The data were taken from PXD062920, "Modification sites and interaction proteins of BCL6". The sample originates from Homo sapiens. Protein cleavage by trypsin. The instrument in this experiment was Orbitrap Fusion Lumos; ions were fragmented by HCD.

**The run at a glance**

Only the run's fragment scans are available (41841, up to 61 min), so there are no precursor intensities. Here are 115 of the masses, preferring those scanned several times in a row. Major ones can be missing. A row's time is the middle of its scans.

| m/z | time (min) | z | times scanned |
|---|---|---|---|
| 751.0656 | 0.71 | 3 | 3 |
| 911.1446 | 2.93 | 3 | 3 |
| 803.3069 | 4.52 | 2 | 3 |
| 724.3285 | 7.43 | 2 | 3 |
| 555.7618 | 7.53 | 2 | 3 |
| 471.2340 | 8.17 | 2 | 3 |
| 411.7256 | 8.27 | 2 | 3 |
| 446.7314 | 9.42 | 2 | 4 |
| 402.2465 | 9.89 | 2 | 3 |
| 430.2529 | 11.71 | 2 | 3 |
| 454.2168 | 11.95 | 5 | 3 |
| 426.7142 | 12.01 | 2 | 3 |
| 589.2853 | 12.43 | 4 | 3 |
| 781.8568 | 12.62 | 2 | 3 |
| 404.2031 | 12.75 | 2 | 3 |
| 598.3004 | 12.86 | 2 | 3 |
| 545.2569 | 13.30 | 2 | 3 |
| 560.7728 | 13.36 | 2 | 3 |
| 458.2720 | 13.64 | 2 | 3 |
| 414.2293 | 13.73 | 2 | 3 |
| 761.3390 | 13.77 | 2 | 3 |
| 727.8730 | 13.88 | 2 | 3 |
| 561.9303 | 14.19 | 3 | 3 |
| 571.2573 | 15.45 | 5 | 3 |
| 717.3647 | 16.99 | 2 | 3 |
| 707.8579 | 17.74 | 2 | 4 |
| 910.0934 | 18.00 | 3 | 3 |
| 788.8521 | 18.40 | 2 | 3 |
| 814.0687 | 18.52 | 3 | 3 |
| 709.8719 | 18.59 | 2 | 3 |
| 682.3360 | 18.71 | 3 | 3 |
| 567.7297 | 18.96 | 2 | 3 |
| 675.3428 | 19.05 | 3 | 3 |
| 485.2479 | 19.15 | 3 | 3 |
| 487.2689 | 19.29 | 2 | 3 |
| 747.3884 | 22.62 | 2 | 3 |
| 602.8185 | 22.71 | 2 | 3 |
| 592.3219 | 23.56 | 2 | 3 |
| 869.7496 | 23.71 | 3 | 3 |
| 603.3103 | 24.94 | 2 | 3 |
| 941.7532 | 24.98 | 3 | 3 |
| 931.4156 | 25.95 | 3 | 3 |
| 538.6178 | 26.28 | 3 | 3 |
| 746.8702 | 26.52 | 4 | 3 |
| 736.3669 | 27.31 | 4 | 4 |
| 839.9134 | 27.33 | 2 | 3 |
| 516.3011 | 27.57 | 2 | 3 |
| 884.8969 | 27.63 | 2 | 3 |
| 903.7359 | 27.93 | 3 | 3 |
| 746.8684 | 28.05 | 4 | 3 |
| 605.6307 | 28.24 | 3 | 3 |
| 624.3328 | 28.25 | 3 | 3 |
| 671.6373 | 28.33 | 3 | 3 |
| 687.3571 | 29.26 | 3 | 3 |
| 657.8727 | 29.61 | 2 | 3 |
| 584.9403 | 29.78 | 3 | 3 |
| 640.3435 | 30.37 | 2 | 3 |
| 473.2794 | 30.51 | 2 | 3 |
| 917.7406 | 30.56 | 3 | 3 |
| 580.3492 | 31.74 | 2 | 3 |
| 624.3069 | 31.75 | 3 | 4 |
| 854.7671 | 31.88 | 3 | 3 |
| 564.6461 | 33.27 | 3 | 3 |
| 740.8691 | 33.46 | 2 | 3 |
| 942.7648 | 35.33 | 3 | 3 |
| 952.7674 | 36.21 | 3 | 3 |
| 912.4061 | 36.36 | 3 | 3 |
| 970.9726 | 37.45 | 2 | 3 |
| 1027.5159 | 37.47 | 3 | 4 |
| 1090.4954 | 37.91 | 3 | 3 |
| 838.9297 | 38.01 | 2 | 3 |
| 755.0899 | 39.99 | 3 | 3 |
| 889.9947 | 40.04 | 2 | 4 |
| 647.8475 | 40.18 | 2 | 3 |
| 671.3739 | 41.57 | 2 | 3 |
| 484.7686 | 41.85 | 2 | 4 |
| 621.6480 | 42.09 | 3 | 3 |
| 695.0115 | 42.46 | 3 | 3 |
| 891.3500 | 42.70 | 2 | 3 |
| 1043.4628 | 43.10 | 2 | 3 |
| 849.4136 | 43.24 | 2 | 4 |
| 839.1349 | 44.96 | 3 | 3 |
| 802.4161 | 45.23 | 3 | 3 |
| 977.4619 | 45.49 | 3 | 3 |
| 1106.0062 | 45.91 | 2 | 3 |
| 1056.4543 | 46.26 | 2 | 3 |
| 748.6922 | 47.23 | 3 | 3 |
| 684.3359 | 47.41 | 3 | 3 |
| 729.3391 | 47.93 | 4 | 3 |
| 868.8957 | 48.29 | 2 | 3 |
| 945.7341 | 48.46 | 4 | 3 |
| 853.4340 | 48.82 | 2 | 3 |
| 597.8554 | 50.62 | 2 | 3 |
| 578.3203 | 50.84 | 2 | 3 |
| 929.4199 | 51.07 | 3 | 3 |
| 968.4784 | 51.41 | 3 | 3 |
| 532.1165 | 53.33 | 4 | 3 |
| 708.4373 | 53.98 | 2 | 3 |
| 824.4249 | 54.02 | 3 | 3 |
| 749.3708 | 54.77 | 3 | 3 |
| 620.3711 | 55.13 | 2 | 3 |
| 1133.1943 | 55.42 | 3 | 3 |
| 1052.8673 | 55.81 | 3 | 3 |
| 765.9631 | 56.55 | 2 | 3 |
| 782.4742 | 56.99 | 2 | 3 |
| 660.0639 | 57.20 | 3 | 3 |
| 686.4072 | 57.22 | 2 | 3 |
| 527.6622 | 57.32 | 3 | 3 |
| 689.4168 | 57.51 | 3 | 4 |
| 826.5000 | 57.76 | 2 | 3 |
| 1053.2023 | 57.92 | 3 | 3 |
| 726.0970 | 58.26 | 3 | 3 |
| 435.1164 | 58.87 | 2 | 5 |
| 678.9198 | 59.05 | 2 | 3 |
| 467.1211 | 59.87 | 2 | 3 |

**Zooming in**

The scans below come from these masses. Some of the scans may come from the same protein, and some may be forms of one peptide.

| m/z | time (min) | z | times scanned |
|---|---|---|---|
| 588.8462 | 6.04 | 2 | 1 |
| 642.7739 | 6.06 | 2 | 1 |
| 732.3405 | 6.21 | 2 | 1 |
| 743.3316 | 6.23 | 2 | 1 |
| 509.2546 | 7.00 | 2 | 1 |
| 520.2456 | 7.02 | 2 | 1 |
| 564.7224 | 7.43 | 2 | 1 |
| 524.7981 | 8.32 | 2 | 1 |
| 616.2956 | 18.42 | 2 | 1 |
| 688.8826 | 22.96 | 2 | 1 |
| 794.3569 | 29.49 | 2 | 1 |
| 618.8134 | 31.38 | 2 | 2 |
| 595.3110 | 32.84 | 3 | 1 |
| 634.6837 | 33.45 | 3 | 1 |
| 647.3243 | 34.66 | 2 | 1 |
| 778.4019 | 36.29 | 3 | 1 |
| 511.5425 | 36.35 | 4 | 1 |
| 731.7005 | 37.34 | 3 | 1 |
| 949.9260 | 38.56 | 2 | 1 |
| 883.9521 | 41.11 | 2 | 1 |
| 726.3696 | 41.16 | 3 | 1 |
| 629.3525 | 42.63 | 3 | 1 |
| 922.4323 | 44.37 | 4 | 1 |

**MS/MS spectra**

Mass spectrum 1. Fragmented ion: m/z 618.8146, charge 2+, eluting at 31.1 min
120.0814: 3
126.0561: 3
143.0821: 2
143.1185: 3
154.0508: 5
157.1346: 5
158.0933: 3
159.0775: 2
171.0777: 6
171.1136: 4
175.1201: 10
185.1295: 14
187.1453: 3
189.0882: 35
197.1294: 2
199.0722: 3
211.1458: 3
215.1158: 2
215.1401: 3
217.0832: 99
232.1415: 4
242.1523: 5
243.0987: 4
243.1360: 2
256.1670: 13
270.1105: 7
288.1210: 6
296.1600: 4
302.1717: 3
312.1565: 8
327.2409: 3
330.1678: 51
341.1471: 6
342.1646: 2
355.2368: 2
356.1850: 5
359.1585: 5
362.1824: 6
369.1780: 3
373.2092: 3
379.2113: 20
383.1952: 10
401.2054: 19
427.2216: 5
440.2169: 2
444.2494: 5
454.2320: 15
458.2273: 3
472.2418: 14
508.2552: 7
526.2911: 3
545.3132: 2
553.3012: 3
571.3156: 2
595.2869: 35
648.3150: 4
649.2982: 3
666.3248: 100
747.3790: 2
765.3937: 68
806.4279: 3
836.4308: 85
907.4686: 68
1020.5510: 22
Rank 1: SELAAVASEFGR
ID confidence: very strong
Protein: E3 ubiquitin-protein ligase TRIM41 (TRIM41, Q8WV44)
Interpreted peaks: 175.1201 (y1), 232.1415 (y2), 379.2113 (y3), 508.2552 (y4), 595.2869 (y5), 666.3248 (y6), 765.3937 (y7), 836.4308 (y8), 907.4686 (y9), 1020.5510 (y10), 217.0832 (b2), 330.1678 (b3), 401.2054 (b4), 472.2418 (b5), 571.3156 (b6), 158.0933 (y1-NH3), 215.1158 (y2-NH3), 362.1824 (y3-NH3), 648.3150 (y6-H2O), 649.2982 (y6-NH3), 747.3790 (y7-H2O), 199.0722 (b2-H2O), 312.1565 (b3-H2O), 553.3012 (b6-H2O), 189.0882 (a2), 302.1717 (a3), 373.2092 (a4), 444.2494 (a5), 143.0821 (int AA), 143.1185 (int AV-CO), 157.1346 (int LA-CO), 159.0775 (int AS), 171.1136 (int AV), 185.1295 (int LA), 215.1401 (int EL-CO), 242.1523 (int AAV), 243.1360 (int EL), 256.1670 (int LAA), 270.1105 (int ASE-H2O), 288.1210 (int ASE), 355.2368 (int LAAV), 120.0814 (imm F)

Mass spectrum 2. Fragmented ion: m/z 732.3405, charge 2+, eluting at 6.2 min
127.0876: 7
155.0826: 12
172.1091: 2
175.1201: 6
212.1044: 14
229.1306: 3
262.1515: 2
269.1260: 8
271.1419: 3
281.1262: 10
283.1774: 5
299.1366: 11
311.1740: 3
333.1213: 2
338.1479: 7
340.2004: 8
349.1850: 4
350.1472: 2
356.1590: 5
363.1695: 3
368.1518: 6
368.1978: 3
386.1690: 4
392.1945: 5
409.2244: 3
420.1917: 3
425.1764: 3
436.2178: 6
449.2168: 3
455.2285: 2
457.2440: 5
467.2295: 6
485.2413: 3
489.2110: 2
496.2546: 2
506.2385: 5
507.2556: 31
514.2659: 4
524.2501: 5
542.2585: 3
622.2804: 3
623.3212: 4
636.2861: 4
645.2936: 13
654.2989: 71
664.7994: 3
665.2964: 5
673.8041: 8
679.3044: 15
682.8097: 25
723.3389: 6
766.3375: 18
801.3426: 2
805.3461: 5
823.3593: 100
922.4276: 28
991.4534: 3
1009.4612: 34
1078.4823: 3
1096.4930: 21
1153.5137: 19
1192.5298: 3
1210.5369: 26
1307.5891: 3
Rank 1: VGPGGSSVGSGDASSSR
ID confidence: very strong
Protein: E3 ubiquitin-protein ligase TRIM41 (TRIM41, Q8WV44)
Interpreted peaks: 175.1201 (y1), 262.1515 (y2), 349.1850 (y3), 436.2178 (y4), 507.2556 (y5), 622.2804 (y6), 679.3044 (y7), 766.3375 (y8), 823.3593 (y9), 922.4276 (y10), 1009.4612 (y11), 1096.4930 (y12), 1153.5137 (y13), 1210.5369 (y14), 1307.5891 (y15), 654.2989 (y15 2+), 682.8097 (y16 2+), 311.1740 (b4), 368.1978 (b5), 455.2285 (b6), 542.2585 (b7), 805.3461 (y9-H2O), 991.4534 (y11-H2O), 1078.4823 (y12-H2O), 1192.5298 (y14-H2O), 645.2936 (y15-H2O 2+), 673.8041 (y16-H2O 2+), 524.2501 (b7-H2O), 623.3212 (b8-H2O), 283.1774 (a4), 340.2004 (a5), 514.2659 (a7), 723.3389 (p-H2O 2+), 127.0876 (int GP-CO), 155.0826 (int GP), 212.1044 (int GPG), 269.1260 (int GPGG), 299.1366 (int PGGS), 386.1690 (int PGGSS), 485.2413 (int PGGSSV)

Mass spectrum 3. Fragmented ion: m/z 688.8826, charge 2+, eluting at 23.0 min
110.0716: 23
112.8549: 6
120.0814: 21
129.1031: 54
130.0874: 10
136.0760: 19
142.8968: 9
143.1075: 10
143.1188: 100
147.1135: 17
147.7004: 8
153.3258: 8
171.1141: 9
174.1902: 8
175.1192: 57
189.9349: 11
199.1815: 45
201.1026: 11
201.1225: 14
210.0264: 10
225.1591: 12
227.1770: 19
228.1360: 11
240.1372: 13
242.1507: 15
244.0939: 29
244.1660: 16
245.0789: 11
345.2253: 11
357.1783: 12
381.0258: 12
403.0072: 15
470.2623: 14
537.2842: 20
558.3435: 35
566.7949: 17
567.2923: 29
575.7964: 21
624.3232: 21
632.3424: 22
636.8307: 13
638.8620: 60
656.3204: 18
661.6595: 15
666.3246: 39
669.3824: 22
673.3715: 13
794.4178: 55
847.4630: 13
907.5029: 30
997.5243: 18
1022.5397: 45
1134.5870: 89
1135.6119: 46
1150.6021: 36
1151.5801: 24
Rank 1: LLQDIKETFNR
ID confidence: very strong
Protein: E3 ubiquitin-protein ligase TRIM41 (TRIM41, Q8WV44)
Interpreted peaks: 175.1192 (y1), 537.2842 (y4), 666.3246 (y5), 794.4178 (y6), 907.5029 (y7), 1022.5397 (y8), 1150.6021 (y9), 575.7964 (y9 2+), 632.3424 (y10 2+), 227.1770 (b2), 470.2623 (b4), 566.7949 (y9-H2O 2+), 567.2923 (y9-NH3 2+), 199.1815 (a2), 357.1783 (int LQD), 120.0814 (imm F)

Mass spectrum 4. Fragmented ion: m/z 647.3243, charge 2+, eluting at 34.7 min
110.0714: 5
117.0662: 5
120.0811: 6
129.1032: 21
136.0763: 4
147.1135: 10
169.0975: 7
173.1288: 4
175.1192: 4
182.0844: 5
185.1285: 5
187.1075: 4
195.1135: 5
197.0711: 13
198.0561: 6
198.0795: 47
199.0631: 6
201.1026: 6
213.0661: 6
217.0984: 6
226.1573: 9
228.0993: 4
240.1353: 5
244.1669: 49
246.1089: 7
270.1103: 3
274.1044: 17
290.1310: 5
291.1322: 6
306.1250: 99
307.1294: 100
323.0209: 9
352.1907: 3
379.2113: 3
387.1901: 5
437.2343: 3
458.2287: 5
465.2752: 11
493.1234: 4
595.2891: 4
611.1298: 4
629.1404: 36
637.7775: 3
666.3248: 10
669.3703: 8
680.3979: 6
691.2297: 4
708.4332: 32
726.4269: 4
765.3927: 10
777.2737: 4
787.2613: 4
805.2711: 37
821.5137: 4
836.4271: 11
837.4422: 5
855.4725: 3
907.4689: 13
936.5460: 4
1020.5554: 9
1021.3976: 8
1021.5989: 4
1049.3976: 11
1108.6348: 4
Rank 1: [Carbamidomethyl]-SELAAVASEFGR
ID confidence: very weak
Not ruled out: SE[Carbamidomethyl]LAAVASEFGR (very weak)
Protein: E3 ubiquitin-protein ligase TRIM41 (TRIM41, Q8WV44), if the peptide is right
Interpreted peaks for the leading candidate: 175.1192 (y1), 379.2113 (y3), 595.2891 (y5), 666.3248 (y6), 765.3927 (y7), 836.4271 (y8), 907.4689 (y9), 1020.5554 (y10), 274.1044 (b2), 387.1901 (b3), 458.2287 (b4), 117.0662 (a1), 246.1089 (a2), 120.0811 (imm F)

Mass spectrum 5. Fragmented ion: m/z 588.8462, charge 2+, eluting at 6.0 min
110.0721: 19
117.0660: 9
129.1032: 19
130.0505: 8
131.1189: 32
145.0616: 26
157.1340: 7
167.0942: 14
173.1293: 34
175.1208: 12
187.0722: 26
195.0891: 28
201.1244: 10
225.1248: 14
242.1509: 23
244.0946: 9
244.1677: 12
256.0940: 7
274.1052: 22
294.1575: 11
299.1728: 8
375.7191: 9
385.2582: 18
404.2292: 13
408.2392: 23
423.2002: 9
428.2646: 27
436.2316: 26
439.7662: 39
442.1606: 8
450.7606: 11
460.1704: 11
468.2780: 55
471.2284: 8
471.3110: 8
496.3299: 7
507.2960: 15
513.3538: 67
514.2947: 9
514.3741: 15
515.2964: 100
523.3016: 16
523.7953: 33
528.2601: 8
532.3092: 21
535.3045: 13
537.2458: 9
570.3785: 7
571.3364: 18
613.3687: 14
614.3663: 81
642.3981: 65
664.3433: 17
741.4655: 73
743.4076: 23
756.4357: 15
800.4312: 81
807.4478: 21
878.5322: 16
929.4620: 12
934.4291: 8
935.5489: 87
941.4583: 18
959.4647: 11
Rank 1: LQGHVEPLRK
ID confidence: very strong
Protein: E3 ubiquitin-protein ligase TRIM41 (TRIM41, Q8WV44)
Interpreted peaks: 513.3538 (y4), 642.3981 (y5), 741.4655 (y6), 878.5322 (y7), 439.7662 (y7 2+), 935.5489 (y8), 468.2780 (y8 2+), 532.3092 (y9 2+), 242.1509 (b2), 299.1728 (b3), 436.2316 (b4), 535.3045 (b5), 664.3433 (b6), 129.1032 (y1-H2O), 496.3299 (y4-NH3), 523.3016 (y9-H2O 2+), 523.7953 (y9-NH3 2+), 225.1248 (b2-NH3), 408.2392 (a4), 167.0942 (int GH-CO), 195.0891 (int GH), 294.1575 (int GHV), 423.2002 (int GHVE), 110.0721 (imm H)

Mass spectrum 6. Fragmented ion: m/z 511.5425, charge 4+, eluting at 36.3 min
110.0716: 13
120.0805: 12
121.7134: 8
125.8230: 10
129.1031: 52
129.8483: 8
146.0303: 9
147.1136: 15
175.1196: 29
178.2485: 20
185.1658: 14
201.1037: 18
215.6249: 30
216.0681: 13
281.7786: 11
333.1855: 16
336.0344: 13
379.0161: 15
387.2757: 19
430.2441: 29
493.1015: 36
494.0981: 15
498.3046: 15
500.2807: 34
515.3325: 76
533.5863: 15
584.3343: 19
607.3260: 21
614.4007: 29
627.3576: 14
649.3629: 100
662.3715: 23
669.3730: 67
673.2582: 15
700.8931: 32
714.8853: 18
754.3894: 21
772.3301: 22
Rank 1: RSFRPNLQLANMVQVIR as its M+1 isotope
ID confidence: strong
Protein: E3 ubiquitin-protein ligase TRIM41 (TRIM41, Q8WV44)
Interpreted peaks: 175.1196 (y1), 387.2757 (y3), 515.3325 (y4), 614.4007 (y5), 430.2441 (y7 2+), 500.2807 (b8 2+), 649.3629 (b11 2+), 714.8853 (b12 2+), 498.3046 (y4-NH3), 120.0805 (imm F)

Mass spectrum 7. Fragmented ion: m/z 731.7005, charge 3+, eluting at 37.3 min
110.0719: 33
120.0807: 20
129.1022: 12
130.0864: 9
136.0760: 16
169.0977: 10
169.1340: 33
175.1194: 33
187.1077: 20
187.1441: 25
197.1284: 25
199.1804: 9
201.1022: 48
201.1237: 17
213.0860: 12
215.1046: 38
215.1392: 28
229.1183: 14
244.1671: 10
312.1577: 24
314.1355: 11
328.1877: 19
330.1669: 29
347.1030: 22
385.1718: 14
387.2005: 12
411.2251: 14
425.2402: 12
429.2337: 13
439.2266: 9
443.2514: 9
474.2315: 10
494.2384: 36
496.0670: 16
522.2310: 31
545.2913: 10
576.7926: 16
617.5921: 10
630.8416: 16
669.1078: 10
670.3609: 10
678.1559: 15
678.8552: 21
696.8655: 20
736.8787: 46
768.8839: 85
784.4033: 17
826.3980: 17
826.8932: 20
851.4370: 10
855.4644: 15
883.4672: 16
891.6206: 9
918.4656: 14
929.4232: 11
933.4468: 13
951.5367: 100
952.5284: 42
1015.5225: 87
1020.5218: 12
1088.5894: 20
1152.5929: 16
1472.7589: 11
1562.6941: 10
Rank 1: VDLTLDPDTAHPALM[Oxidation]LSPDR
ID confidence: very strong
Protein: E3 ubiquitin-protein ligase TRIM41 (TRIM41, Q8WV44)
Interpreted peaks: 175.1194 (y1), 387.2005 (y3), 474.2315 (y4), 918.4656 (y8), 1015.5225 (y9), 1152.5929 (y10), 576.7926 (y10 2+), 768.8839 (y14 2+), 826.3980 (y15 2+), 933.4468 (y17 2+), 215.1046 (b2), 328.1877 (b3), 429.2337 (b4), 1088.5894 (y10-CH4SO), 1472.7589 (y14-CH4SO), 736.8787 (y14-CH4SO 2+), 411.2251 (b4-H2O), 851.4370 (b16-H2O 2+), 187.1077 (a2), 312.1577 (int DLT-H2O), 314.1355 (int PDT), 330.1669 (int DLT), 385.1718 (int PDTA), 443.2514 (int DLTL), 522.2310 (int PDTAH), 110.0719 (imm H), 826.8932 (y15 2+ iso1)

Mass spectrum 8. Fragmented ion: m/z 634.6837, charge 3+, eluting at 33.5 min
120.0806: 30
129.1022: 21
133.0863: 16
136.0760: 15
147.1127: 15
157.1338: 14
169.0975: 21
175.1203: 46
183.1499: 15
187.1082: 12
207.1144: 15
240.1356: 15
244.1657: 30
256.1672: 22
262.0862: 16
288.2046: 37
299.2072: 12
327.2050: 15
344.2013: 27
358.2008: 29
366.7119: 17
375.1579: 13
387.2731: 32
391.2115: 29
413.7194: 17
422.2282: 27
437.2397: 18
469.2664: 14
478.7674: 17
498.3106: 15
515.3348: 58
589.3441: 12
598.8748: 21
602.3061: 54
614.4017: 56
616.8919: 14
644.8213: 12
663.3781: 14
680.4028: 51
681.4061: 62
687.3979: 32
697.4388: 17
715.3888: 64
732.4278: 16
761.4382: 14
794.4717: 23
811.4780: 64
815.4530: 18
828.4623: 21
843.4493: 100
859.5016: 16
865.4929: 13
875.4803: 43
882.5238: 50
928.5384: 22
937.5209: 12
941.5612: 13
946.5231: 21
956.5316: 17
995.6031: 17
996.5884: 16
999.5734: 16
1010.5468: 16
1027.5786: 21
Rank 1: SFRPNLQLANM[Oxidation]VQVIR
ID confidence: very strong
Protein: E3 ubiquitin-protein ligase TRIM41 (TRIM41, Q8WV44)
Interpreted peaks: 175.1203 (y1), 288.2046 (y2), 387.2731 (y3), 515.3348 (y4), 614.4017 (y5), 761.4382 (y6), 875.4803 (y7), 946.5231 (y8), 391.2115 (b3), 602.3061 (b5), 715.3888 (b6), 358.2008 (b6 2+), 843.4493 (b7), 422.2282 (b7 2+), 956.5316 (b8), 478.7674 (b8 2+), 1027.5786 (b9), 644.8213 (b11 2+), 498.3106 (y4-NH3), 697.4388 (y6-CH4SO), 811.4780 (y7-CH4SO), 882.5238 (y8-CH4SO), 995.6031 (y9-CH4SO), 413.7194 (b7-NH3 2+), 1010.5468 (b9-NH3), 207.1144 (a2), 687.3979 (a6), 815.4530 (a7), 928.5384 (a8), 999.5734 (a9), 262.0862 (int NM[Oxidation]), 327.2050 (int VQV), 120.0806 (imm F)

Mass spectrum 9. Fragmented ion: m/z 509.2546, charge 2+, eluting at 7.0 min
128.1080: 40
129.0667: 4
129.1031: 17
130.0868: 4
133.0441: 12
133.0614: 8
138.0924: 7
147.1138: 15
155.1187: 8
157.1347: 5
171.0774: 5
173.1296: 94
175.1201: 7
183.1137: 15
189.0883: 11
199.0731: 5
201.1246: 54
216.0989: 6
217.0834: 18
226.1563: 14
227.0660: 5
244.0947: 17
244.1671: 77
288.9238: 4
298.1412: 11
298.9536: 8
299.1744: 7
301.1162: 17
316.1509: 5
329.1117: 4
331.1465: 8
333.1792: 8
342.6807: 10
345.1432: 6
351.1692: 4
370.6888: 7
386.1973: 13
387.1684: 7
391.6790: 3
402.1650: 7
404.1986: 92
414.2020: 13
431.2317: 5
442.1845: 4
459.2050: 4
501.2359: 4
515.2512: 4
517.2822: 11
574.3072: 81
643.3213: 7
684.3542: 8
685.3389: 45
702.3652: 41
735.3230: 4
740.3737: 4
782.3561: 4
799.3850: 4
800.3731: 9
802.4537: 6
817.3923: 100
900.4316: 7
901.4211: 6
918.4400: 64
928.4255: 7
Rank 1: VTDQGIC[Carbamidomethyl]PK
ID confidence: very strong
Protein: E3 ubiquitin-protein ligase TRIM41 (TRIM41, Q8WV44)
Interpreted peaks: 147.1138 (y1), 244.1671 (y2), 404.1986 (y3), 517.2822 (y4), 574.3072 (y5), 702.3652 (y6), 817.3923 (y7), 918.4400 (y8), 201.1246 (b2), 316.1509 (b3), 501.2359 (b5), 129.1031 (y1-H2O), 130.0868 (y1-NH3), 226.1563 (y2-H2O), 387.1684 (y3-NH3), 685.3389 (y6-NH3), 799.3850 (y7-H2O), 800.3731 (y7-NH3), 900.4316 (y8-H2O), 901.4211 (y8-NH3), 183.1137 (b2-H2O), 298.1412 (b3-H2O), 173.1296 (a2), 189.0883 (int TD-CO), 199.0731 (int TD-H2O), 216.0989 (int DQ-CO), 217.0834 (int TD), 244.0947 (int DQ), 299.1744 (int QGI), 301.1162 (int DQG), 331.1465 (int GIC[Carbamidomethyl]), 345.1432 (int TDQ), 402.1650 (int TDQG), 414.2020 (int DQGI), 459.2050 (int QGIC[Carbamidomethyl]), 133.0441 (imm C(cam))

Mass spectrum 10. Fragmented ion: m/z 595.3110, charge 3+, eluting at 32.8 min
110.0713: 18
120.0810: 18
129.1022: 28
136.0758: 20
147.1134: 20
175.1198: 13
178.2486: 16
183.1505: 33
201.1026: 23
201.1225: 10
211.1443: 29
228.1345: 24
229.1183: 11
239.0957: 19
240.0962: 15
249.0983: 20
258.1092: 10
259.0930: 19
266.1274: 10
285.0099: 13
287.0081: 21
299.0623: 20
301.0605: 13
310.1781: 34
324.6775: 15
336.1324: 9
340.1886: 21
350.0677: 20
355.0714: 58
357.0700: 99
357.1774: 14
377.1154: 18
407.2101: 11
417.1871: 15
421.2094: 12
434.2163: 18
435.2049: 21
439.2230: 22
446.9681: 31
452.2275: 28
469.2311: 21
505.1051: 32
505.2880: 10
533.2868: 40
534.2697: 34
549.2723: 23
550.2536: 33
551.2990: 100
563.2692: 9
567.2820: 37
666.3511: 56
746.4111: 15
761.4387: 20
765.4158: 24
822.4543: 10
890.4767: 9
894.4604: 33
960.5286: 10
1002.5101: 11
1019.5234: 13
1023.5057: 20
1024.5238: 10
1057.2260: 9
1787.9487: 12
Rank 1: QHSVVPLEEVVQEYK
ID confidence: very strong
Protein: E3 ubiquitin-protein ligase TRIM41 (TRIM41, Q8WV44)
Interpreted peaks: 147.1134 (y1), 310.1781 (y2), 439.2230 (y3), 567.2820 (y4), 666.3511 (y5), 765.4158 (y6), 894.4604 (y7), 1023.5057 (y8), 266.1274 (b2), 452.2275 (b4), 551.2990 (b5), 324.6775 (b6 2+), 761.4387 (b7), 890.4767 (b8), 1019.5234 (b9), 129.1022 (y1-H2O), 421.2094 (y3-H2O), 549.2723 (y4-H2O), 550.2536 (y4-NH3), 249.0983 (b2-NH3), 336.1324 (b3-NH3), 434.2163 (b4-H2O), 435.2049 (b4-NH3), 533.2868 (b5-H2O), 534.2697 (b5-NH3), 1002.5101 (b9-NH3), 183.1505 (int PL-CO), 201.1225 (int EV-CO), 211.1443 (int PL), 228.1345 (int VQ), 229.1183 (int EV), 258.1092 (int QE), 259.0930 (int EE), 340.1886 (int PLE), 357.1774 (int VQE), 469.2311 (int PLEE), 110.0713 (imm H), 136.0758 (imm Y)

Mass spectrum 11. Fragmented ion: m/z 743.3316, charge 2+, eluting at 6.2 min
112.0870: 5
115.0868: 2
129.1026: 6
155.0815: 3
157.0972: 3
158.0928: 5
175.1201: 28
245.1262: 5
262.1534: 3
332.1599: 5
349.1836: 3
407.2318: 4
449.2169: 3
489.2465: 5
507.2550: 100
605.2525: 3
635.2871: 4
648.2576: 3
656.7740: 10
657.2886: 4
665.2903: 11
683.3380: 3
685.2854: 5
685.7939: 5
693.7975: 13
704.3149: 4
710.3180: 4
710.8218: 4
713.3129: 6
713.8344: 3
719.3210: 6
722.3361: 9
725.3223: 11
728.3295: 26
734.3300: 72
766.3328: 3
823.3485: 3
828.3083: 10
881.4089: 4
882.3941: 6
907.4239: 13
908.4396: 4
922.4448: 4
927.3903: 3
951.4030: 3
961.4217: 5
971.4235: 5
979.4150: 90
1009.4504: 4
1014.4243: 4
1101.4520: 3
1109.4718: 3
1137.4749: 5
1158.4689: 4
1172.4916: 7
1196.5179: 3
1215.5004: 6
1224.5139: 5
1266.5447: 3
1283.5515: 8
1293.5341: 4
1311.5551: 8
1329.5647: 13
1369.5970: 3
Rank 1: unidentified

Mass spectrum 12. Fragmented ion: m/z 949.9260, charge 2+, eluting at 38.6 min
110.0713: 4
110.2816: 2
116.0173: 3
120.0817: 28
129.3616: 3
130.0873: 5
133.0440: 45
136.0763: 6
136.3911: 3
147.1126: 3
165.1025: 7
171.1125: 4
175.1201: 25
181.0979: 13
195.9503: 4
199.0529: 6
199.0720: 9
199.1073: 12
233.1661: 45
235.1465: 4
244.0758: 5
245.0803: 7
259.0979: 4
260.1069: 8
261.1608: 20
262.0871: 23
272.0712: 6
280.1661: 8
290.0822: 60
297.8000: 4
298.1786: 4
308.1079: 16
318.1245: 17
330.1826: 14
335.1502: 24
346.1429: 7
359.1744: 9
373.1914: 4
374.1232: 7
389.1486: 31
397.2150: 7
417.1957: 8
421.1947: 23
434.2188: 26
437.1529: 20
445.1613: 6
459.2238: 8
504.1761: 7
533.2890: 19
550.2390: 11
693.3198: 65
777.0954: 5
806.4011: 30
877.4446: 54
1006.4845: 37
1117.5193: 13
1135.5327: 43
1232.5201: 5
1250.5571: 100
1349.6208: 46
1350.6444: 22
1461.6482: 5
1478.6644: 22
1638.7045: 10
Rank 1: LFC[Carbamidomethyl]EVDEEAIC[Carbamidomethyl]VVC[Carbamidomethyl]R
ID confidence: very strong
Protein: E3 ubiquitin-protein ligase TRIM41 (TRIM41, Q8WV44)
Interpreted peaks: 175.1201 (y1), 335.1502 (y2), 434.2188 (y3), 533.2890 (y4), 693.3198 (y5), 806.4011 (y6), 877.4446 (y7), 1006.4845 (y8), 1135.5327 (y9), 1250.5571 (y10), 1349.6208 (y11), 1478.6644 (y12), 1638.7045 (y13), 261.1608 (b2), 421.1947 (b3), 550.2390 (b4), 318.1245 (y2-NH3), 417.1957 (y3-NH3), 1117.5193 (y9-H2O), 1461.6482 (y12-NH3), 233.1661 (a2), 245.0803 (int DE), 260.1069 (int C[Carbamidomethyl]V), 262.0871 (int C[Carbamidomethyl]E-CO), 272.0712 (int C[Carbamidomethyl]E-H2O), 290.0822 (int C[Carbamidomethyl]E), 308.1079 (int FC[Carbamidomethyl]), 359.1744 (int C[Carbamidomethyl]VV), 373.1914 (int IC[Carbamidomethyl]V), 374.1232 (int DEE), 389.1486 (int C[Carbamidomethyl]EV), 437.1529 (int FC[Carbamidomethyl]E), 445.1613 (int DEEA), 504.1761 (int C[Carbamidomethyl]EVD), 120.0817 (imm F), 133.0440 (imm C(cam))

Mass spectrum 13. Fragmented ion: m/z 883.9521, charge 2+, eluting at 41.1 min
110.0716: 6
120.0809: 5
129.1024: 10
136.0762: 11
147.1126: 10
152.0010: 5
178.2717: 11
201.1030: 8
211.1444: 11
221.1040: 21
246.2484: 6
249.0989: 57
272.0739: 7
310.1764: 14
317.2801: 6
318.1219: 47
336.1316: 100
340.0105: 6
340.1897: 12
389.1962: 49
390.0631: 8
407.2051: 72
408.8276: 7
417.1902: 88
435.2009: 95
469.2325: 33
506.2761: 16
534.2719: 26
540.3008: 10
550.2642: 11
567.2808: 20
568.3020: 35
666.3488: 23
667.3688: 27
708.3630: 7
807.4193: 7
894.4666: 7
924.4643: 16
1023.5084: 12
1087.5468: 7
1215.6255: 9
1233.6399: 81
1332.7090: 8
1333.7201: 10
Against scan 10, this peptide measures about 17.02 Da lighter. Shared peaks include scan 10's y1, y2, y4, y5, y7 and y8. Shifted by that mass: that scan's b2 to 249.0989, b4 to 435.2009, b5 to 534.2719.
Rank 1: [Gln->pyro-Glu]-QHSVVPLEEVVQEYK
ID confidence: very strong
Protein: E3 ubiquitin-protein ligase TRIM41 (TRIM41, Q8WV44)
Interpreted peaks: 147.1126 (y1), 310.1764 (y2), 567.2808 (y4), 666.3488 (y5), 894.4666 (y7), 1023.5084 (y8), 1233.6399 (y10), 1332.7090 (y11), 249.0989 (b2), 336.1316 (b3), 435.2009 (b4), 534.2719 (b5), 129.1024 (y1-H2O), 1215.6255 (y10-H2O), 318.1219 (b3-H2O), 417.1902 (b4-H2O), 221.1040 (a2), 407.2051 (a4), 506.2761 (a5), 211.1444 (int PL), 340.1897 (int PLE), 469.2325 (int PLEE), 568.3020 (int PLEEV), 667.3688 (int PLEEVV), 110.0716 (imm H), 136.0762 (imm Y), 1333.7201 (y11 iso1)

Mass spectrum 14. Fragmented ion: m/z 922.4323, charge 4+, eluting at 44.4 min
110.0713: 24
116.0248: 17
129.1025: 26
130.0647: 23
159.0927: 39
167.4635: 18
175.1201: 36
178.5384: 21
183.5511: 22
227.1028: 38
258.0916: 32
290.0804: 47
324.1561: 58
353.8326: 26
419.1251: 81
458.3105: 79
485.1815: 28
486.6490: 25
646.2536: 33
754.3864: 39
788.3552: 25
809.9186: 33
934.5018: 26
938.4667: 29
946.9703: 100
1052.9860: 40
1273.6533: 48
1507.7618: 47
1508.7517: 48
Rank 1: C[Carbamidomethyl]EEVQLQPPEVWSPDPC[Carbamidomethyl]QPHSHDFLTDAIVR
ID confidence: strong
Protein: E3 ubiquitin-protein ligase TRIM41 (TRIM41, Q8WV44)
Interpreted peaks: 175.1201 (y1), 458.3105 (y4), 1273.6533 (y11), 1507.7618 (y13), 754.3864 (y13 2+), 946.9703 (y16 2+), 1052.9860 (y18 2+), 290.0804 (b2), 419.1251 (b3), 646.2536 (b5), 227.1028 (int PE), 258.0916 (int PC[Carbamidomethyl]), 324.1561 (int PPE), 110.0713 (imm H), 159.0927 (imm W)

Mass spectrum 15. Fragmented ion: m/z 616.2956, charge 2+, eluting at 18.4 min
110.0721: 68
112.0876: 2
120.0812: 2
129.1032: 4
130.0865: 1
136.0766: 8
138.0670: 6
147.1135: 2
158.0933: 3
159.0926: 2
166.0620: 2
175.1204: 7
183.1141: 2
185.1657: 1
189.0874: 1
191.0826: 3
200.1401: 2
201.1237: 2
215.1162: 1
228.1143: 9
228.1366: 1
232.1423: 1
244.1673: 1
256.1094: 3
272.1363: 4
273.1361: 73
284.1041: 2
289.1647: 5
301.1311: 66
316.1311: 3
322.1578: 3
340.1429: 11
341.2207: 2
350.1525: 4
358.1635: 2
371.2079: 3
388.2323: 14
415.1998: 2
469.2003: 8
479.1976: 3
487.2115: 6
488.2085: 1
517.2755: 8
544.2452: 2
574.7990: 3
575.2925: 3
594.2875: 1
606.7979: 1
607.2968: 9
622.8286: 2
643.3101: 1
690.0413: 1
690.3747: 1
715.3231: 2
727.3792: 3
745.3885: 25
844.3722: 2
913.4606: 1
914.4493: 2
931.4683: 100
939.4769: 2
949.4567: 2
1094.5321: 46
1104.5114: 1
Rank 1: HYWEVEVGGR
ID confidence: very strong
Protein: E3 ubiquitin-protein ligase TRIM41 (TRIM41, Q8WV44)
Interpreted peaks: 175.1204 (y1), 232.1423 (y2), 289.1647 (y3), 388.2323 (y4), 517.2755 (y5), 745.3885 (y7), 931.4683 (y8), 1094.5321 (y9), 301.1311 (b2), 487.2115 (b3), 715.3231 (b5), 358.1635 (b5 2+), 844.3722 (b6), 158.0933 (y1-NH3), 215.1162 (y2-NH3), 272.1363 (y3-NH3), 371.2079 (y4-NH3), 727.3792 (y7-H2O), 913.4606 (y8-H2O), 914.4493 (y8-NH3), 469.2003 (b3-H2O), 273.1361 (a2), 607.2968 (p-H2O 2+), 316.1311 (int WE), 322.1578 (int YW-CO), 350.1525 (int YW), 415.1998 (int WEV), 479.1976 (int YWE), 544.2452 (int WEVE), 110.0721 (imm H), 112.0876 (imm R-NH3), 136.0766 (imm Y), 159.0926 (imm W)

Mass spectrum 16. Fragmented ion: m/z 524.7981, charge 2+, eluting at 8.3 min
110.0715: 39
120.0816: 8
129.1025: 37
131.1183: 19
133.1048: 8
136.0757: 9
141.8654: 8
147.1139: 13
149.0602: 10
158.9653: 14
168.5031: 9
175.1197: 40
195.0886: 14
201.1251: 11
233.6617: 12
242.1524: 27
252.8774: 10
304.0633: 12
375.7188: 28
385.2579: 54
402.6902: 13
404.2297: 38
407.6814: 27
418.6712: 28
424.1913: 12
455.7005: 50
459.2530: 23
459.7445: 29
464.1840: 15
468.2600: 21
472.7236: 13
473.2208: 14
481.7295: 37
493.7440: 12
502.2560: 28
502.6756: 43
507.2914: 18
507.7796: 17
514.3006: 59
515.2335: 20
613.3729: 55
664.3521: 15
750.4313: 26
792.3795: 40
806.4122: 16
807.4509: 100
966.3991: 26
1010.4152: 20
Relative to scan 5, this peptide measures about 128.10 Da lighter. Recurring here: scan 5's b2 and b6. Moved by the same mass, divided by the ion's charge: that scan's y4 to 385.2579 (y3 here), y5 to 514.3006 (y4 here), y6 to 613.3729 (y5 here), y7 to 750.4313 (y6 here), y7 2+ to 375.7188 (y6 2+ here).
Rank 1: LQGHVEPLR
ID confidence: very strong
Protein: E3 ubiquitin-protein ligase TRIM41 (TRIM41, Q8WV44)
Interpreted peaks: 175.1197 (y1), 385.2579 (y3), 514.3006 (y4), 613.3729 (y5), 750.4313 (y6), 375.7188 (y6 2+), 807.4509 (y7), 404.2297 (y7 2+), 468.2600 (y8 2+), 242.1524 (b2), 664.3521 (b6), 459.2530 (y8-H2O 2+), 459.7445 (y8-NH3 2+), 195.0886 (int GH), 110.0715 (imm H)

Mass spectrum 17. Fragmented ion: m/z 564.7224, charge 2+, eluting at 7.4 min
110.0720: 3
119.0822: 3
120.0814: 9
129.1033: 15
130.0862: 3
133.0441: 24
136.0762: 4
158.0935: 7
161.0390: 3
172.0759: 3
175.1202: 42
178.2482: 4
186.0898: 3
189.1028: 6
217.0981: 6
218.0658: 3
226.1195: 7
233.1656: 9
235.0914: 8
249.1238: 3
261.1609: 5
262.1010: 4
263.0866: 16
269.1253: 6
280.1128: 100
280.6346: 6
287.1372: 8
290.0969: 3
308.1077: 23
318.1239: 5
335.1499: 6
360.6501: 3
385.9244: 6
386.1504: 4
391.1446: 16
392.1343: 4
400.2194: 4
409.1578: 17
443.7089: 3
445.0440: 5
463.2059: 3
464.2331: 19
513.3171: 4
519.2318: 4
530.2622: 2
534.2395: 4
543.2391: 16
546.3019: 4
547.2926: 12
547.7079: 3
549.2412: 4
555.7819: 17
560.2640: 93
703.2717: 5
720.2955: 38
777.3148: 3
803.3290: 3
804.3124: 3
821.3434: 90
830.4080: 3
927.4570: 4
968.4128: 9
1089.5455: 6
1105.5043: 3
Rank 1: C[Carbamidomethyl]FTC[Carbamidomethyl]PQC[Carbamidomethyl]R
ID confidence: very strong
Protein: E3 ubiquitin-protein ligase TRIM41 (TRIM41, Q8WV44)
Interpreted peaks: 175.1202 (y1), 335.1499 (y2), 463.2059 (y3), 560.2640 (y4), 280.6346 (y4 2+), 720.2955 (y5), 360.6501 (y5 2+), 821.3434 (y6), 968.4128 (y7), 308.1077 (b2), 409.1578 (b3), 158.0935 (y1-NH3), 318.1239 (y2-NH3), 543.2391 (y4-NH3), 703.2717 (y5-NH3), 803.3290 (y6-H2O), 804.3124 (y6-NH3), 290.0969 (b2-H2O), 391.1446 (b3-H2O), 133.0441 (a1), 280.1128 (a2), 226.1195 (int PQ), 249.1238 (int FT), 386.1504 (int C[Carbamidomethyl]PQ), 120.0814 (imm F)

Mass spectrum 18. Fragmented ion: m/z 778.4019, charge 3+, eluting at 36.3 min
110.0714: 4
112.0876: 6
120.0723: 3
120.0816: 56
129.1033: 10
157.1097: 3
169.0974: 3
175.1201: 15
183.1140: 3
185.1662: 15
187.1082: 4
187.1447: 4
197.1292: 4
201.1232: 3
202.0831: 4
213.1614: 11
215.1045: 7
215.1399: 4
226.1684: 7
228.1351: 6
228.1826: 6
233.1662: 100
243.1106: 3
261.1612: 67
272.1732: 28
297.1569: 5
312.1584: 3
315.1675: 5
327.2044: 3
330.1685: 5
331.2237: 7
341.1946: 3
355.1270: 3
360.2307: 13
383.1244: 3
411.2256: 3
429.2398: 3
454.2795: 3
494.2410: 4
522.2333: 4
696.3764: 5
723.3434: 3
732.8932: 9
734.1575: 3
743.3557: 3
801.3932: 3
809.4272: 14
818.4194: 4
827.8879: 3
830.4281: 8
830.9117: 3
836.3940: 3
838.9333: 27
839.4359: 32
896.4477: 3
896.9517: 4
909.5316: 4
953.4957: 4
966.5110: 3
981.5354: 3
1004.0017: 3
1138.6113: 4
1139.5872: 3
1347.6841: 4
Compared with scan 7, this peptide measures about 140.10 Da heavier. The peaks in common include scan 7's b2, b4 and y1. Moved by the same mass, divided by the ion's charge: that scan's y14 2+ to 838.9333 (y15 2+ here), y15 2+ to 896.4477 (y16 2+ here).
Rank 1: VDLTLDPDTAHPALMLSPDRR
ID confidence: strong
Protein: E3 ubiquitin-protein ligase TRIM41 (TRIM41, Q8WV44)
Interpreted peaks: 175.1201 (y1), 331.2237 (y2), 732.8932 (y13 2+), 838.9333 (y15 2+), 896.4477 (y16 2+), 215.1045 (b2), 429.2398 (b4), 157.1097 (y1-H2O), 1138.6113 (y10-NH3), 830.4281 (y15-NH3 2+), 411.2256 (b4-H2O), 187.1082 (a2), 110.0714 (imm H), 112.0876 (imm R-NH3), 839.4359 (y15 2+ iso1), 896.9517 (y16 2+ iso1)

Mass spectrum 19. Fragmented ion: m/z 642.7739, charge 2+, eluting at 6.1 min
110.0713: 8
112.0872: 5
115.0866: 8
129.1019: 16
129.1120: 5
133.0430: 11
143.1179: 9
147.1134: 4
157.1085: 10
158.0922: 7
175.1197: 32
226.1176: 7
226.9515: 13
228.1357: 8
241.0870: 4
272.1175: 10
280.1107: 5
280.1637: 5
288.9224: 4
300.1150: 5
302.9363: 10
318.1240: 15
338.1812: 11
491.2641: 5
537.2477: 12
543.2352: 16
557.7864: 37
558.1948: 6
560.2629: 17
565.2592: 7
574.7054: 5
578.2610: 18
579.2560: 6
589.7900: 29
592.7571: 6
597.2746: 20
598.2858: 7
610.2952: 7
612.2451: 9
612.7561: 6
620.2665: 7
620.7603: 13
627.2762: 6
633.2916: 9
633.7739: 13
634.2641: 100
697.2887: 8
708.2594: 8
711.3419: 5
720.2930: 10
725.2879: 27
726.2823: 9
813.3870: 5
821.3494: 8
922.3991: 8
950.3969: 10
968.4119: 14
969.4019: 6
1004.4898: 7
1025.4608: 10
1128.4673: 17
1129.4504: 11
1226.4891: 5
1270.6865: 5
Against scan 17, the neutral mass is about 156.10 Da heavier. The peaks in common include scan 17's y1, y4, y5, y6 and y7. Shifted by that mass: scan 17's b3 to 565.2592 (b4 here).
Rank 1: RC[Carbamidomethyl]FTC[Carbamidomethyl]PQC[Carbamidomethyl]R
ID confidence: very strong
Protein: E3 ubiquitin-protein ligase TRIM41 (TRIM41, Q8WV44)
Interpreted peaks: 175.1197 (y1), 560.2629 (y4), 720.2930 (y5), 821.3494 (y6), 968.4119 (y7), 565.2592 (b4), 725.2879 (b5), 950.3969 (b7), 157.1085 (y1-H2O), 158.0922 (y1-NH3), 318.1240 (y2-NH3), 543.2352 (y4-NH3), 300.1150 (b2-NH3), 708.2594 (b5-NH3), 129.1120 (a1), 697.2887 (a5), 633.7739 (p-H2O 2+), 634.2641 (p-NH3 2+), 226.1176 (int PQ), 112.0872 (imm R-NH3), 133.0430 (imm C(cam))

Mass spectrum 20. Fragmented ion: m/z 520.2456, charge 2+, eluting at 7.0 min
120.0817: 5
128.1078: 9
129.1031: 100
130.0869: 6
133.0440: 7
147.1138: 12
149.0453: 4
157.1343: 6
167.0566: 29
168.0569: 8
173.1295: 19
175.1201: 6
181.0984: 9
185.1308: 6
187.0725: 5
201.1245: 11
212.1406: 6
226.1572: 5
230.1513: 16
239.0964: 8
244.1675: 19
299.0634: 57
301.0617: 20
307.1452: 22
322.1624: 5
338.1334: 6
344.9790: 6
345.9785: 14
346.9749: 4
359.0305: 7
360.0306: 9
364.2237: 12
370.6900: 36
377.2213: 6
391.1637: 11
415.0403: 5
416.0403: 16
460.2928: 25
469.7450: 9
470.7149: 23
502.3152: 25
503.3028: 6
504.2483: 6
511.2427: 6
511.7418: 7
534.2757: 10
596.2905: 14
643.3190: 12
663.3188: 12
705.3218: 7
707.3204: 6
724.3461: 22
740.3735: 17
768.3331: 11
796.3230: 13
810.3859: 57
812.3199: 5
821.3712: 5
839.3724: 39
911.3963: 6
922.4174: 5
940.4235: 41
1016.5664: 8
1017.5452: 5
Against scan 9, this peptide measures about 21.98 Da heavier. The peaks in common include scan 9's b2, y1 and y2. Moved by the same mass: scan 9's b3 to 338.1334, y7 to 839.3724, y8 to 940.4235.
Rank 1: VTDQGIC[Carbamidomethyl]PK plus a sodium ion in place of a proton (+21.982 Da), site not determined
ID confidence: strong
Protein: E3 ubiquitin-protein ligase TRIM41 (TRIM41, Q8WV44)
Interpreted peaks: 147.1138 (y1), 244.1675 (y2), 839.3724 (y7), 940.4235 (y8), 470.7149 (y8 2+), 201.1245 (b2), 338.1334 (b3), 796.3230 (b7), 129.1031 (y1-H2O), 130.0869 (y1-NH3), 226.1572 (y2-H2O), 821.3712 (y7-H2O), 922.4174 (y8-H2O), 173.1295 (a2), 768.3331 (a7), 511.2427 (p-H2O 2+), 511.7418 (p-NH3 2+), 133.0440 (imm C(cam))

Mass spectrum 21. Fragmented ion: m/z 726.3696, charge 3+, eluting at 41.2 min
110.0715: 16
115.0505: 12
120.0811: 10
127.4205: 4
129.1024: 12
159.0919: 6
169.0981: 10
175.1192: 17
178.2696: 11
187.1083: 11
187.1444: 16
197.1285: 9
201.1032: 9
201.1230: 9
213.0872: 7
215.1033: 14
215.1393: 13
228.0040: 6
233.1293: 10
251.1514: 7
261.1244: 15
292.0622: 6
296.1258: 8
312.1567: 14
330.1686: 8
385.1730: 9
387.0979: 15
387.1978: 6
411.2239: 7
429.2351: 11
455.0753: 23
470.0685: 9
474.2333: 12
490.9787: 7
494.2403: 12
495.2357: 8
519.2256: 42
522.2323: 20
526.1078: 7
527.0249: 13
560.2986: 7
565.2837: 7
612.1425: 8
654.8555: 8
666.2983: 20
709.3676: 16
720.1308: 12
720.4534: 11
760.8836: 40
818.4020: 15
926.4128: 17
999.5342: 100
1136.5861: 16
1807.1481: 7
Compared with scan 7, this peptide measures about 15.99 Da lighter. Recurring here: scan 7's b2, b4, y1, y3 and y4. Shifted by that mass, divided by the ion's charge: scan 7's y9 to 999.5342, y10 to 1136.5861, y14 2+ to 760.8836, y15 2+ to 818.4020.
Rank 1: VDLTLDPDTAHPALMLSPDR
ID confidence: strong
Protein: E3 ubiquitin-protein ligase TRIM41 (TRIM41, Q8WV44)
Interpreted peaks: 175.1192 (y1), 387.1978 (y3), 474.2333 (y4), 999.5342 (y9), 1136.5861 (y10), 760.8836 (y14 2+), 818.4020 (y15 2+), 215.1033 (b2), 429.2351 (b4), 411.2239 (b4-H2O), 187.1083 (a2), 312.1567 (int DLT-H2O), 330.1686 (int DLT), 385.1730 (int PDTA), 522.2323 (int PDTAH), 110.0715 (imm H)

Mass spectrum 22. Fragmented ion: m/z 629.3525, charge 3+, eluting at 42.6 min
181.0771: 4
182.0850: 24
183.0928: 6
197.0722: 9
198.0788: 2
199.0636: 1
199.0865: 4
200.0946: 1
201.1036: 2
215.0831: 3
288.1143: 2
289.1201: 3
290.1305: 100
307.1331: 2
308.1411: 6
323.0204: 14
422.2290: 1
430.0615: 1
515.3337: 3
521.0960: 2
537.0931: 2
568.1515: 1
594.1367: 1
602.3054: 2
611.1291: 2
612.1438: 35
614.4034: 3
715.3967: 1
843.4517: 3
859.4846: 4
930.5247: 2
Compared with scan 8, the neutral mass is about 15.99 Da lighter. Recurring here: scan 8's b5, b6, b7, b7 2+, y4 and y5. Moved by the same mass: scan 8's y7 to 859.4846, y8 to 930.5247.
Rank 1: SFRPNLQLANMVQVIR
ID confidence: strong
Protein: E3 ubiquitin-protein ligase TRIM41 (TRIM41, Q8WV44)
Interpreted peaks: 515.3337 (y4), 614.4034 (y5), 859.4846 (y7), 930.5247 (y8), 602.3054 (b5), 715.3967 (b6), 843.4517 (b7), 422.2290 (b7 2+)

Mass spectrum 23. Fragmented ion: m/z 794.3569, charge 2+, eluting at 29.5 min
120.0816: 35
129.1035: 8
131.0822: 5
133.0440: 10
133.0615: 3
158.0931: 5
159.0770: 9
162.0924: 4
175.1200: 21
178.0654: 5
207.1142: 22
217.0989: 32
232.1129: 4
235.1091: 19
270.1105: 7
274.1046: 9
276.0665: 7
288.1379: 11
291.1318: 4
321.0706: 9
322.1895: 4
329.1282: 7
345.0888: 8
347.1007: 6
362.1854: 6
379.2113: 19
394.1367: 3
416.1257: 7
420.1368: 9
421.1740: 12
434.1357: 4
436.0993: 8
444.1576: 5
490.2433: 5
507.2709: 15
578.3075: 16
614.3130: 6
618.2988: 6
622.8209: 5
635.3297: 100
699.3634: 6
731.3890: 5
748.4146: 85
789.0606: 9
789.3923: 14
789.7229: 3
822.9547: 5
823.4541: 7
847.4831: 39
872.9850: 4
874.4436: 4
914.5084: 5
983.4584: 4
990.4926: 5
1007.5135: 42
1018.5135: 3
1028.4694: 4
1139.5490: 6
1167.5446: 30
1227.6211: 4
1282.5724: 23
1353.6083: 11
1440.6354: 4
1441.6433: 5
Rank 1: FSADC[Carbamidomethyl]C[Carbamidomethyl]VLGAQGFR
ID confidence: very strong
Protein: E3 ubiquitin-protein ligase TRIM41 (TRIM41, Q8WV44)
Interpreted peaks: 175.1200 (y1), 322.1895 (y2), 379.2113 (y3), 507.2709 (y4), 578.3075 (y5), 635.3297 (y6), 748.4146 (y7), 847.4831 (y8), 1007.5135 (y9), 1167.5446 (y10), 1282.5724 (y11), 1353.6083 (y12), 1440.6354 (y13), 235.1091 (b2), 421.1740 (b4), 158.0931 (y1-NH3), 362.1854 (y3-NH3), 490.2433 (y4-NH3), 618.2988 (y6-NH3), 731.3890 (y7-NH3), 990.4926 (y9-NH3), 217.0989 (b2-H2O), 288.1379 (b3-H2O), 207.1142 (a2), 131.0822 (int SA-CO), 159.0770 (int SA), 274.1046 (int SAD), 276.0665 (int DC[Carbamidomethyl]), 321.0706 (int C[Carbamidomethyl]C[Carbamidomethyl]), 420.1368 (int C[Carbamidomethyl]C[Carbamidomethyl]V), 434.1357 (int SADC[Carbamidomethyl]), 436.0993 (int DC[Carbamidomethyl]C[Carbamidomethyl]), 120.0816 (imm F), 133.0440 (imm C(cam)), 1441.6433 (y13 iso1)

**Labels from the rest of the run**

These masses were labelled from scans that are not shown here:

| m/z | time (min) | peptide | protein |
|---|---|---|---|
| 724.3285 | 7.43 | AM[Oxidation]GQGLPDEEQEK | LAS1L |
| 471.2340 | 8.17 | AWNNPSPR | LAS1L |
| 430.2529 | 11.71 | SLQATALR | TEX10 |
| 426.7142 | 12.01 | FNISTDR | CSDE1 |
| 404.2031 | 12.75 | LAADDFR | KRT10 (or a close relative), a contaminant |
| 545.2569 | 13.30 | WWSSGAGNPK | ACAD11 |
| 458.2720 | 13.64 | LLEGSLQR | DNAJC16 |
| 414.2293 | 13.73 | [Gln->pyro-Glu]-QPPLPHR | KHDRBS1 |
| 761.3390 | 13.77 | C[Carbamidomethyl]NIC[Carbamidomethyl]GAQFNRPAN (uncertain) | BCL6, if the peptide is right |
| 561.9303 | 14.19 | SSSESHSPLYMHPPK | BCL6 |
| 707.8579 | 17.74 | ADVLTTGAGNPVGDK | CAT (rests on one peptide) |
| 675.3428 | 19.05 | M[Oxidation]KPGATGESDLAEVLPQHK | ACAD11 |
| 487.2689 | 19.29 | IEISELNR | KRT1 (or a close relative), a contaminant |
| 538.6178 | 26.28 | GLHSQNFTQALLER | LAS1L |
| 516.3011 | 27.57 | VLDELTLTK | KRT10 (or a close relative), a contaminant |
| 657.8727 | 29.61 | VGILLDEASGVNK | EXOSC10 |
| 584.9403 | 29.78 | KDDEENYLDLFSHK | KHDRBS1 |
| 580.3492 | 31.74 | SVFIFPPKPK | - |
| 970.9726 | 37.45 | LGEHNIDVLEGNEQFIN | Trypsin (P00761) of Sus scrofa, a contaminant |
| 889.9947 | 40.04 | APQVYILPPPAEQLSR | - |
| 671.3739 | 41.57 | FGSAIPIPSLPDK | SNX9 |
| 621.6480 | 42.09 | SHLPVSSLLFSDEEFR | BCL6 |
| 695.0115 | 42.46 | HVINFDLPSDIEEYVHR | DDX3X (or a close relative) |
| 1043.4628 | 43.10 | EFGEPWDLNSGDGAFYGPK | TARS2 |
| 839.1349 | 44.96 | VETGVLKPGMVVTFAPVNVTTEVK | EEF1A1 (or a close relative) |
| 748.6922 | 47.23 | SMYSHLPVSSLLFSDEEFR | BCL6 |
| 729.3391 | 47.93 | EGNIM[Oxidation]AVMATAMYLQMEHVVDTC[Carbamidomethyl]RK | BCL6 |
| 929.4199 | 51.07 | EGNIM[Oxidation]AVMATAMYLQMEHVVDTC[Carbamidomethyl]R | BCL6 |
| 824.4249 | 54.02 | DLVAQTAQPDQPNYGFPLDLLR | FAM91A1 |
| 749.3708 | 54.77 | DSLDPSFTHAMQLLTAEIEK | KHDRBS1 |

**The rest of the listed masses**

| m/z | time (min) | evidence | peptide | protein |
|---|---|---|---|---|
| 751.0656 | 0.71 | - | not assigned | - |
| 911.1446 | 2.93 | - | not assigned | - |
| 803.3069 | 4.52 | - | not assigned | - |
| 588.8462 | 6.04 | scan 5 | LQGHVEPLRK | TRIM41 |
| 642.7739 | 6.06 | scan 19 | RC[Carbamidomethyl]FTC[Carbamidomethyl]PQC[Carbamidomethyl]R | TRIM41 |
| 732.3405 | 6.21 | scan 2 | VGPGGSSVGSGDASSSR | TRIM41 |
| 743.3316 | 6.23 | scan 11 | not assigned | - |
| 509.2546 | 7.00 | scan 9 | VTDQGIC[Carbamidomethyl]PK | TRIM41 |
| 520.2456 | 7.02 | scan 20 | VTDQGIC[Carbamidomethyl]PK with a sodium ion in place of a proton (+21.982 Da) (unlocalised) | TRIM41 |
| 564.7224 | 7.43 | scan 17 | C[Carbamidomethyl]FTC[Carbamidomethyl]PQC[Carbamidomethyl]R | TRIM41 |
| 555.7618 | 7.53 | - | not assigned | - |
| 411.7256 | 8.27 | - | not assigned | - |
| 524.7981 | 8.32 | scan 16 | LQGHVEPLR | TRIM41 |
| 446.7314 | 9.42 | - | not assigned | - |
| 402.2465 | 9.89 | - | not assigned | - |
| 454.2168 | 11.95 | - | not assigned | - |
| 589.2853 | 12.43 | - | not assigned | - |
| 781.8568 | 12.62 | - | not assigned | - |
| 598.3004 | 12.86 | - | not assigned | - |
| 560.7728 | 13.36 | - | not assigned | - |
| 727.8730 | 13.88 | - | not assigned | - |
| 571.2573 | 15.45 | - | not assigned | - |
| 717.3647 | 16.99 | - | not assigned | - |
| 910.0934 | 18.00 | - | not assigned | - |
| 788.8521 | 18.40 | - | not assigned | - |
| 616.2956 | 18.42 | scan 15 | HYWEVEVGGR | TRIM41 |
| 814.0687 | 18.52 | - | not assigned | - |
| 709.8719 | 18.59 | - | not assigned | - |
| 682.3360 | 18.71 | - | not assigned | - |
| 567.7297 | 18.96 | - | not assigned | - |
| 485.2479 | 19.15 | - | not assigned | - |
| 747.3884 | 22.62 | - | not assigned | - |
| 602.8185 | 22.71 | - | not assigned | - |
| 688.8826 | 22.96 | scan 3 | LLQDIKETFNR | TRIM41 |
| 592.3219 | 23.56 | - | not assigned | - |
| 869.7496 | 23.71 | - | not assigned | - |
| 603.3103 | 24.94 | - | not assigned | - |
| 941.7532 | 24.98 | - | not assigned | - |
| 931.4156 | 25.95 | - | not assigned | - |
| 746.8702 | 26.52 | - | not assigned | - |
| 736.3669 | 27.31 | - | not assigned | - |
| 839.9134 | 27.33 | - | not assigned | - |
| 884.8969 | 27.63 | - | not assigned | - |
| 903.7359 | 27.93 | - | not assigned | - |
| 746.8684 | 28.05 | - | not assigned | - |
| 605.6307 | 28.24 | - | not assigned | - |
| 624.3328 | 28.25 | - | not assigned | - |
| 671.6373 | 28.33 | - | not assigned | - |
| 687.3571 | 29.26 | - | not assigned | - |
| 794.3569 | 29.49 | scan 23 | FSADC[Carbamidomethyl]C[Carbamidomethyl]VLGAQGFR | TRIM41 |
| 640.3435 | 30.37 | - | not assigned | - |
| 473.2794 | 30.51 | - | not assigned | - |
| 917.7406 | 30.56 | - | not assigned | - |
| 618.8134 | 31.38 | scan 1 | SELAAVASEFGR | TRIM41 |
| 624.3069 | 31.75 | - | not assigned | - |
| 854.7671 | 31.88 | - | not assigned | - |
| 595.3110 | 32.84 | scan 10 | QHSVVPLEEVVQEYK | TRIM41 |
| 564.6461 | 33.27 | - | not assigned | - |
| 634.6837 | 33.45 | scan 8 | SFRPNLQLANM[Oxidation]VQVIR | TRIM41 |
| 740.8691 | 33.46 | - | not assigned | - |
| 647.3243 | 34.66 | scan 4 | [Carbamidomethyl]-SELAAVASEFGR (only a guess) | TRIM41, if the peptide is right |
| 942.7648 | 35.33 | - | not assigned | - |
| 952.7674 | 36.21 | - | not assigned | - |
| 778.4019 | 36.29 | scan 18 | VDLTLDPDTAHPALMLSPDRR | TRIM41 |
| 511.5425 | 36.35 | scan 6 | RSFRPNLQLANMVQVIR as its M+1 isotope | TRIM41 |
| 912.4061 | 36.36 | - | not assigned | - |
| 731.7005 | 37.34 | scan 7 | VDLTLDPDTAHPALM[Oxidation]LSPDR | TRIM41 |
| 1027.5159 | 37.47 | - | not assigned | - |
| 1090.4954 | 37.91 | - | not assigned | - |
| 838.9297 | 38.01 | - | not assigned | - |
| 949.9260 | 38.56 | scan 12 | LFC[Carbamidomethyl]EVDEEAIC[Carbamidomethyl]VVC[Carbamidomethyl]R | TRIM41 |
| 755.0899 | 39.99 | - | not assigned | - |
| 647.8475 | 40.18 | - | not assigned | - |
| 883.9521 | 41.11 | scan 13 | [Gln->pyro-Glu]-QHSVVPLEEVVQEYK | TRIM41 |
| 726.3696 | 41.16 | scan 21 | VDLTLDPDTAHPALMLSPDR | TRIM41 |
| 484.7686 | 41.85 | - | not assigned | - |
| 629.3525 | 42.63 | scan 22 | SFRPNLQLANMVQVIR | TRIM41 |
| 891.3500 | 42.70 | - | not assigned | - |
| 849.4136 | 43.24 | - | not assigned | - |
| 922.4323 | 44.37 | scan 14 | C[Carbamidomethyl]EEVQLQPPEVWSPDPC[Carbamidomethyl]QPHSHDFLTDAIVR | TRIM41 |
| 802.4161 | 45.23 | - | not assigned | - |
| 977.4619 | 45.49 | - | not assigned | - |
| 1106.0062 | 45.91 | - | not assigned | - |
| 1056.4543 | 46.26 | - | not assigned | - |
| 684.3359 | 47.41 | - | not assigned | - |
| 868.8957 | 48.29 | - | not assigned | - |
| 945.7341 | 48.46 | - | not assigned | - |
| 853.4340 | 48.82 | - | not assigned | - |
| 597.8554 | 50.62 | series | likely an ethoxylated polymer, one of a series 44.026 Da apart in neutral mass | - |
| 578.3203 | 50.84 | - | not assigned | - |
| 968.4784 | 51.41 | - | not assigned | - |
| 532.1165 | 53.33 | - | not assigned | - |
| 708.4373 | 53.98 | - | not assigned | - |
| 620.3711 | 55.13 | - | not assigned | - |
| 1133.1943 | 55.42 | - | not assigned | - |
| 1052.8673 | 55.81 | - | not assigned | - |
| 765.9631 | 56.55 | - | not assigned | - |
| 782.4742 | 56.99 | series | likely an ethoxylated polymer, one of a series 44.026 Da apart in neutral mass | - |
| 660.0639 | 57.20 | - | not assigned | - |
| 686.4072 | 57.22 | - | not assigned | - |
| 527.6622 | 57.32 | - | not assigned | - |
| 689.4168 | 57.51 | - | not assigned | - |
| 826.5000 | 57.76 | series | likely an ethoxylated polymer, one of a series 44.026 Da apart in neutral mass | - |
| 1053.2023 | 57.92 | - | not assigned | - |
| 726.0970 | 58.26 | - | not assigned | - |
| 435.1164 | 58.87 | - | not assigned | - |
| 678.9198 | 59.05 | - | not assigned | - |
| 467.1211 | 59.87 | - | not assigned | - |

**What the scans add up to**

- Scans 1, 2, 3, 5, 6, 7, 8, 9, 10, 12, 13, 14, 15, 16, 17, 18, 19, 20, 21, 22 and 23: 17 peptides of E3 ubiquitin-protein ligase TRIM41 (TRIM41, Q8WV44). These scans cover residues 179-187, 193-209, 221-229, 236-250, 257-271, 274-283, 308-319, 378-419, 431-451, 469-482, 486-495 and 513-529 of its 630 residues. Scan 4 may belong here too.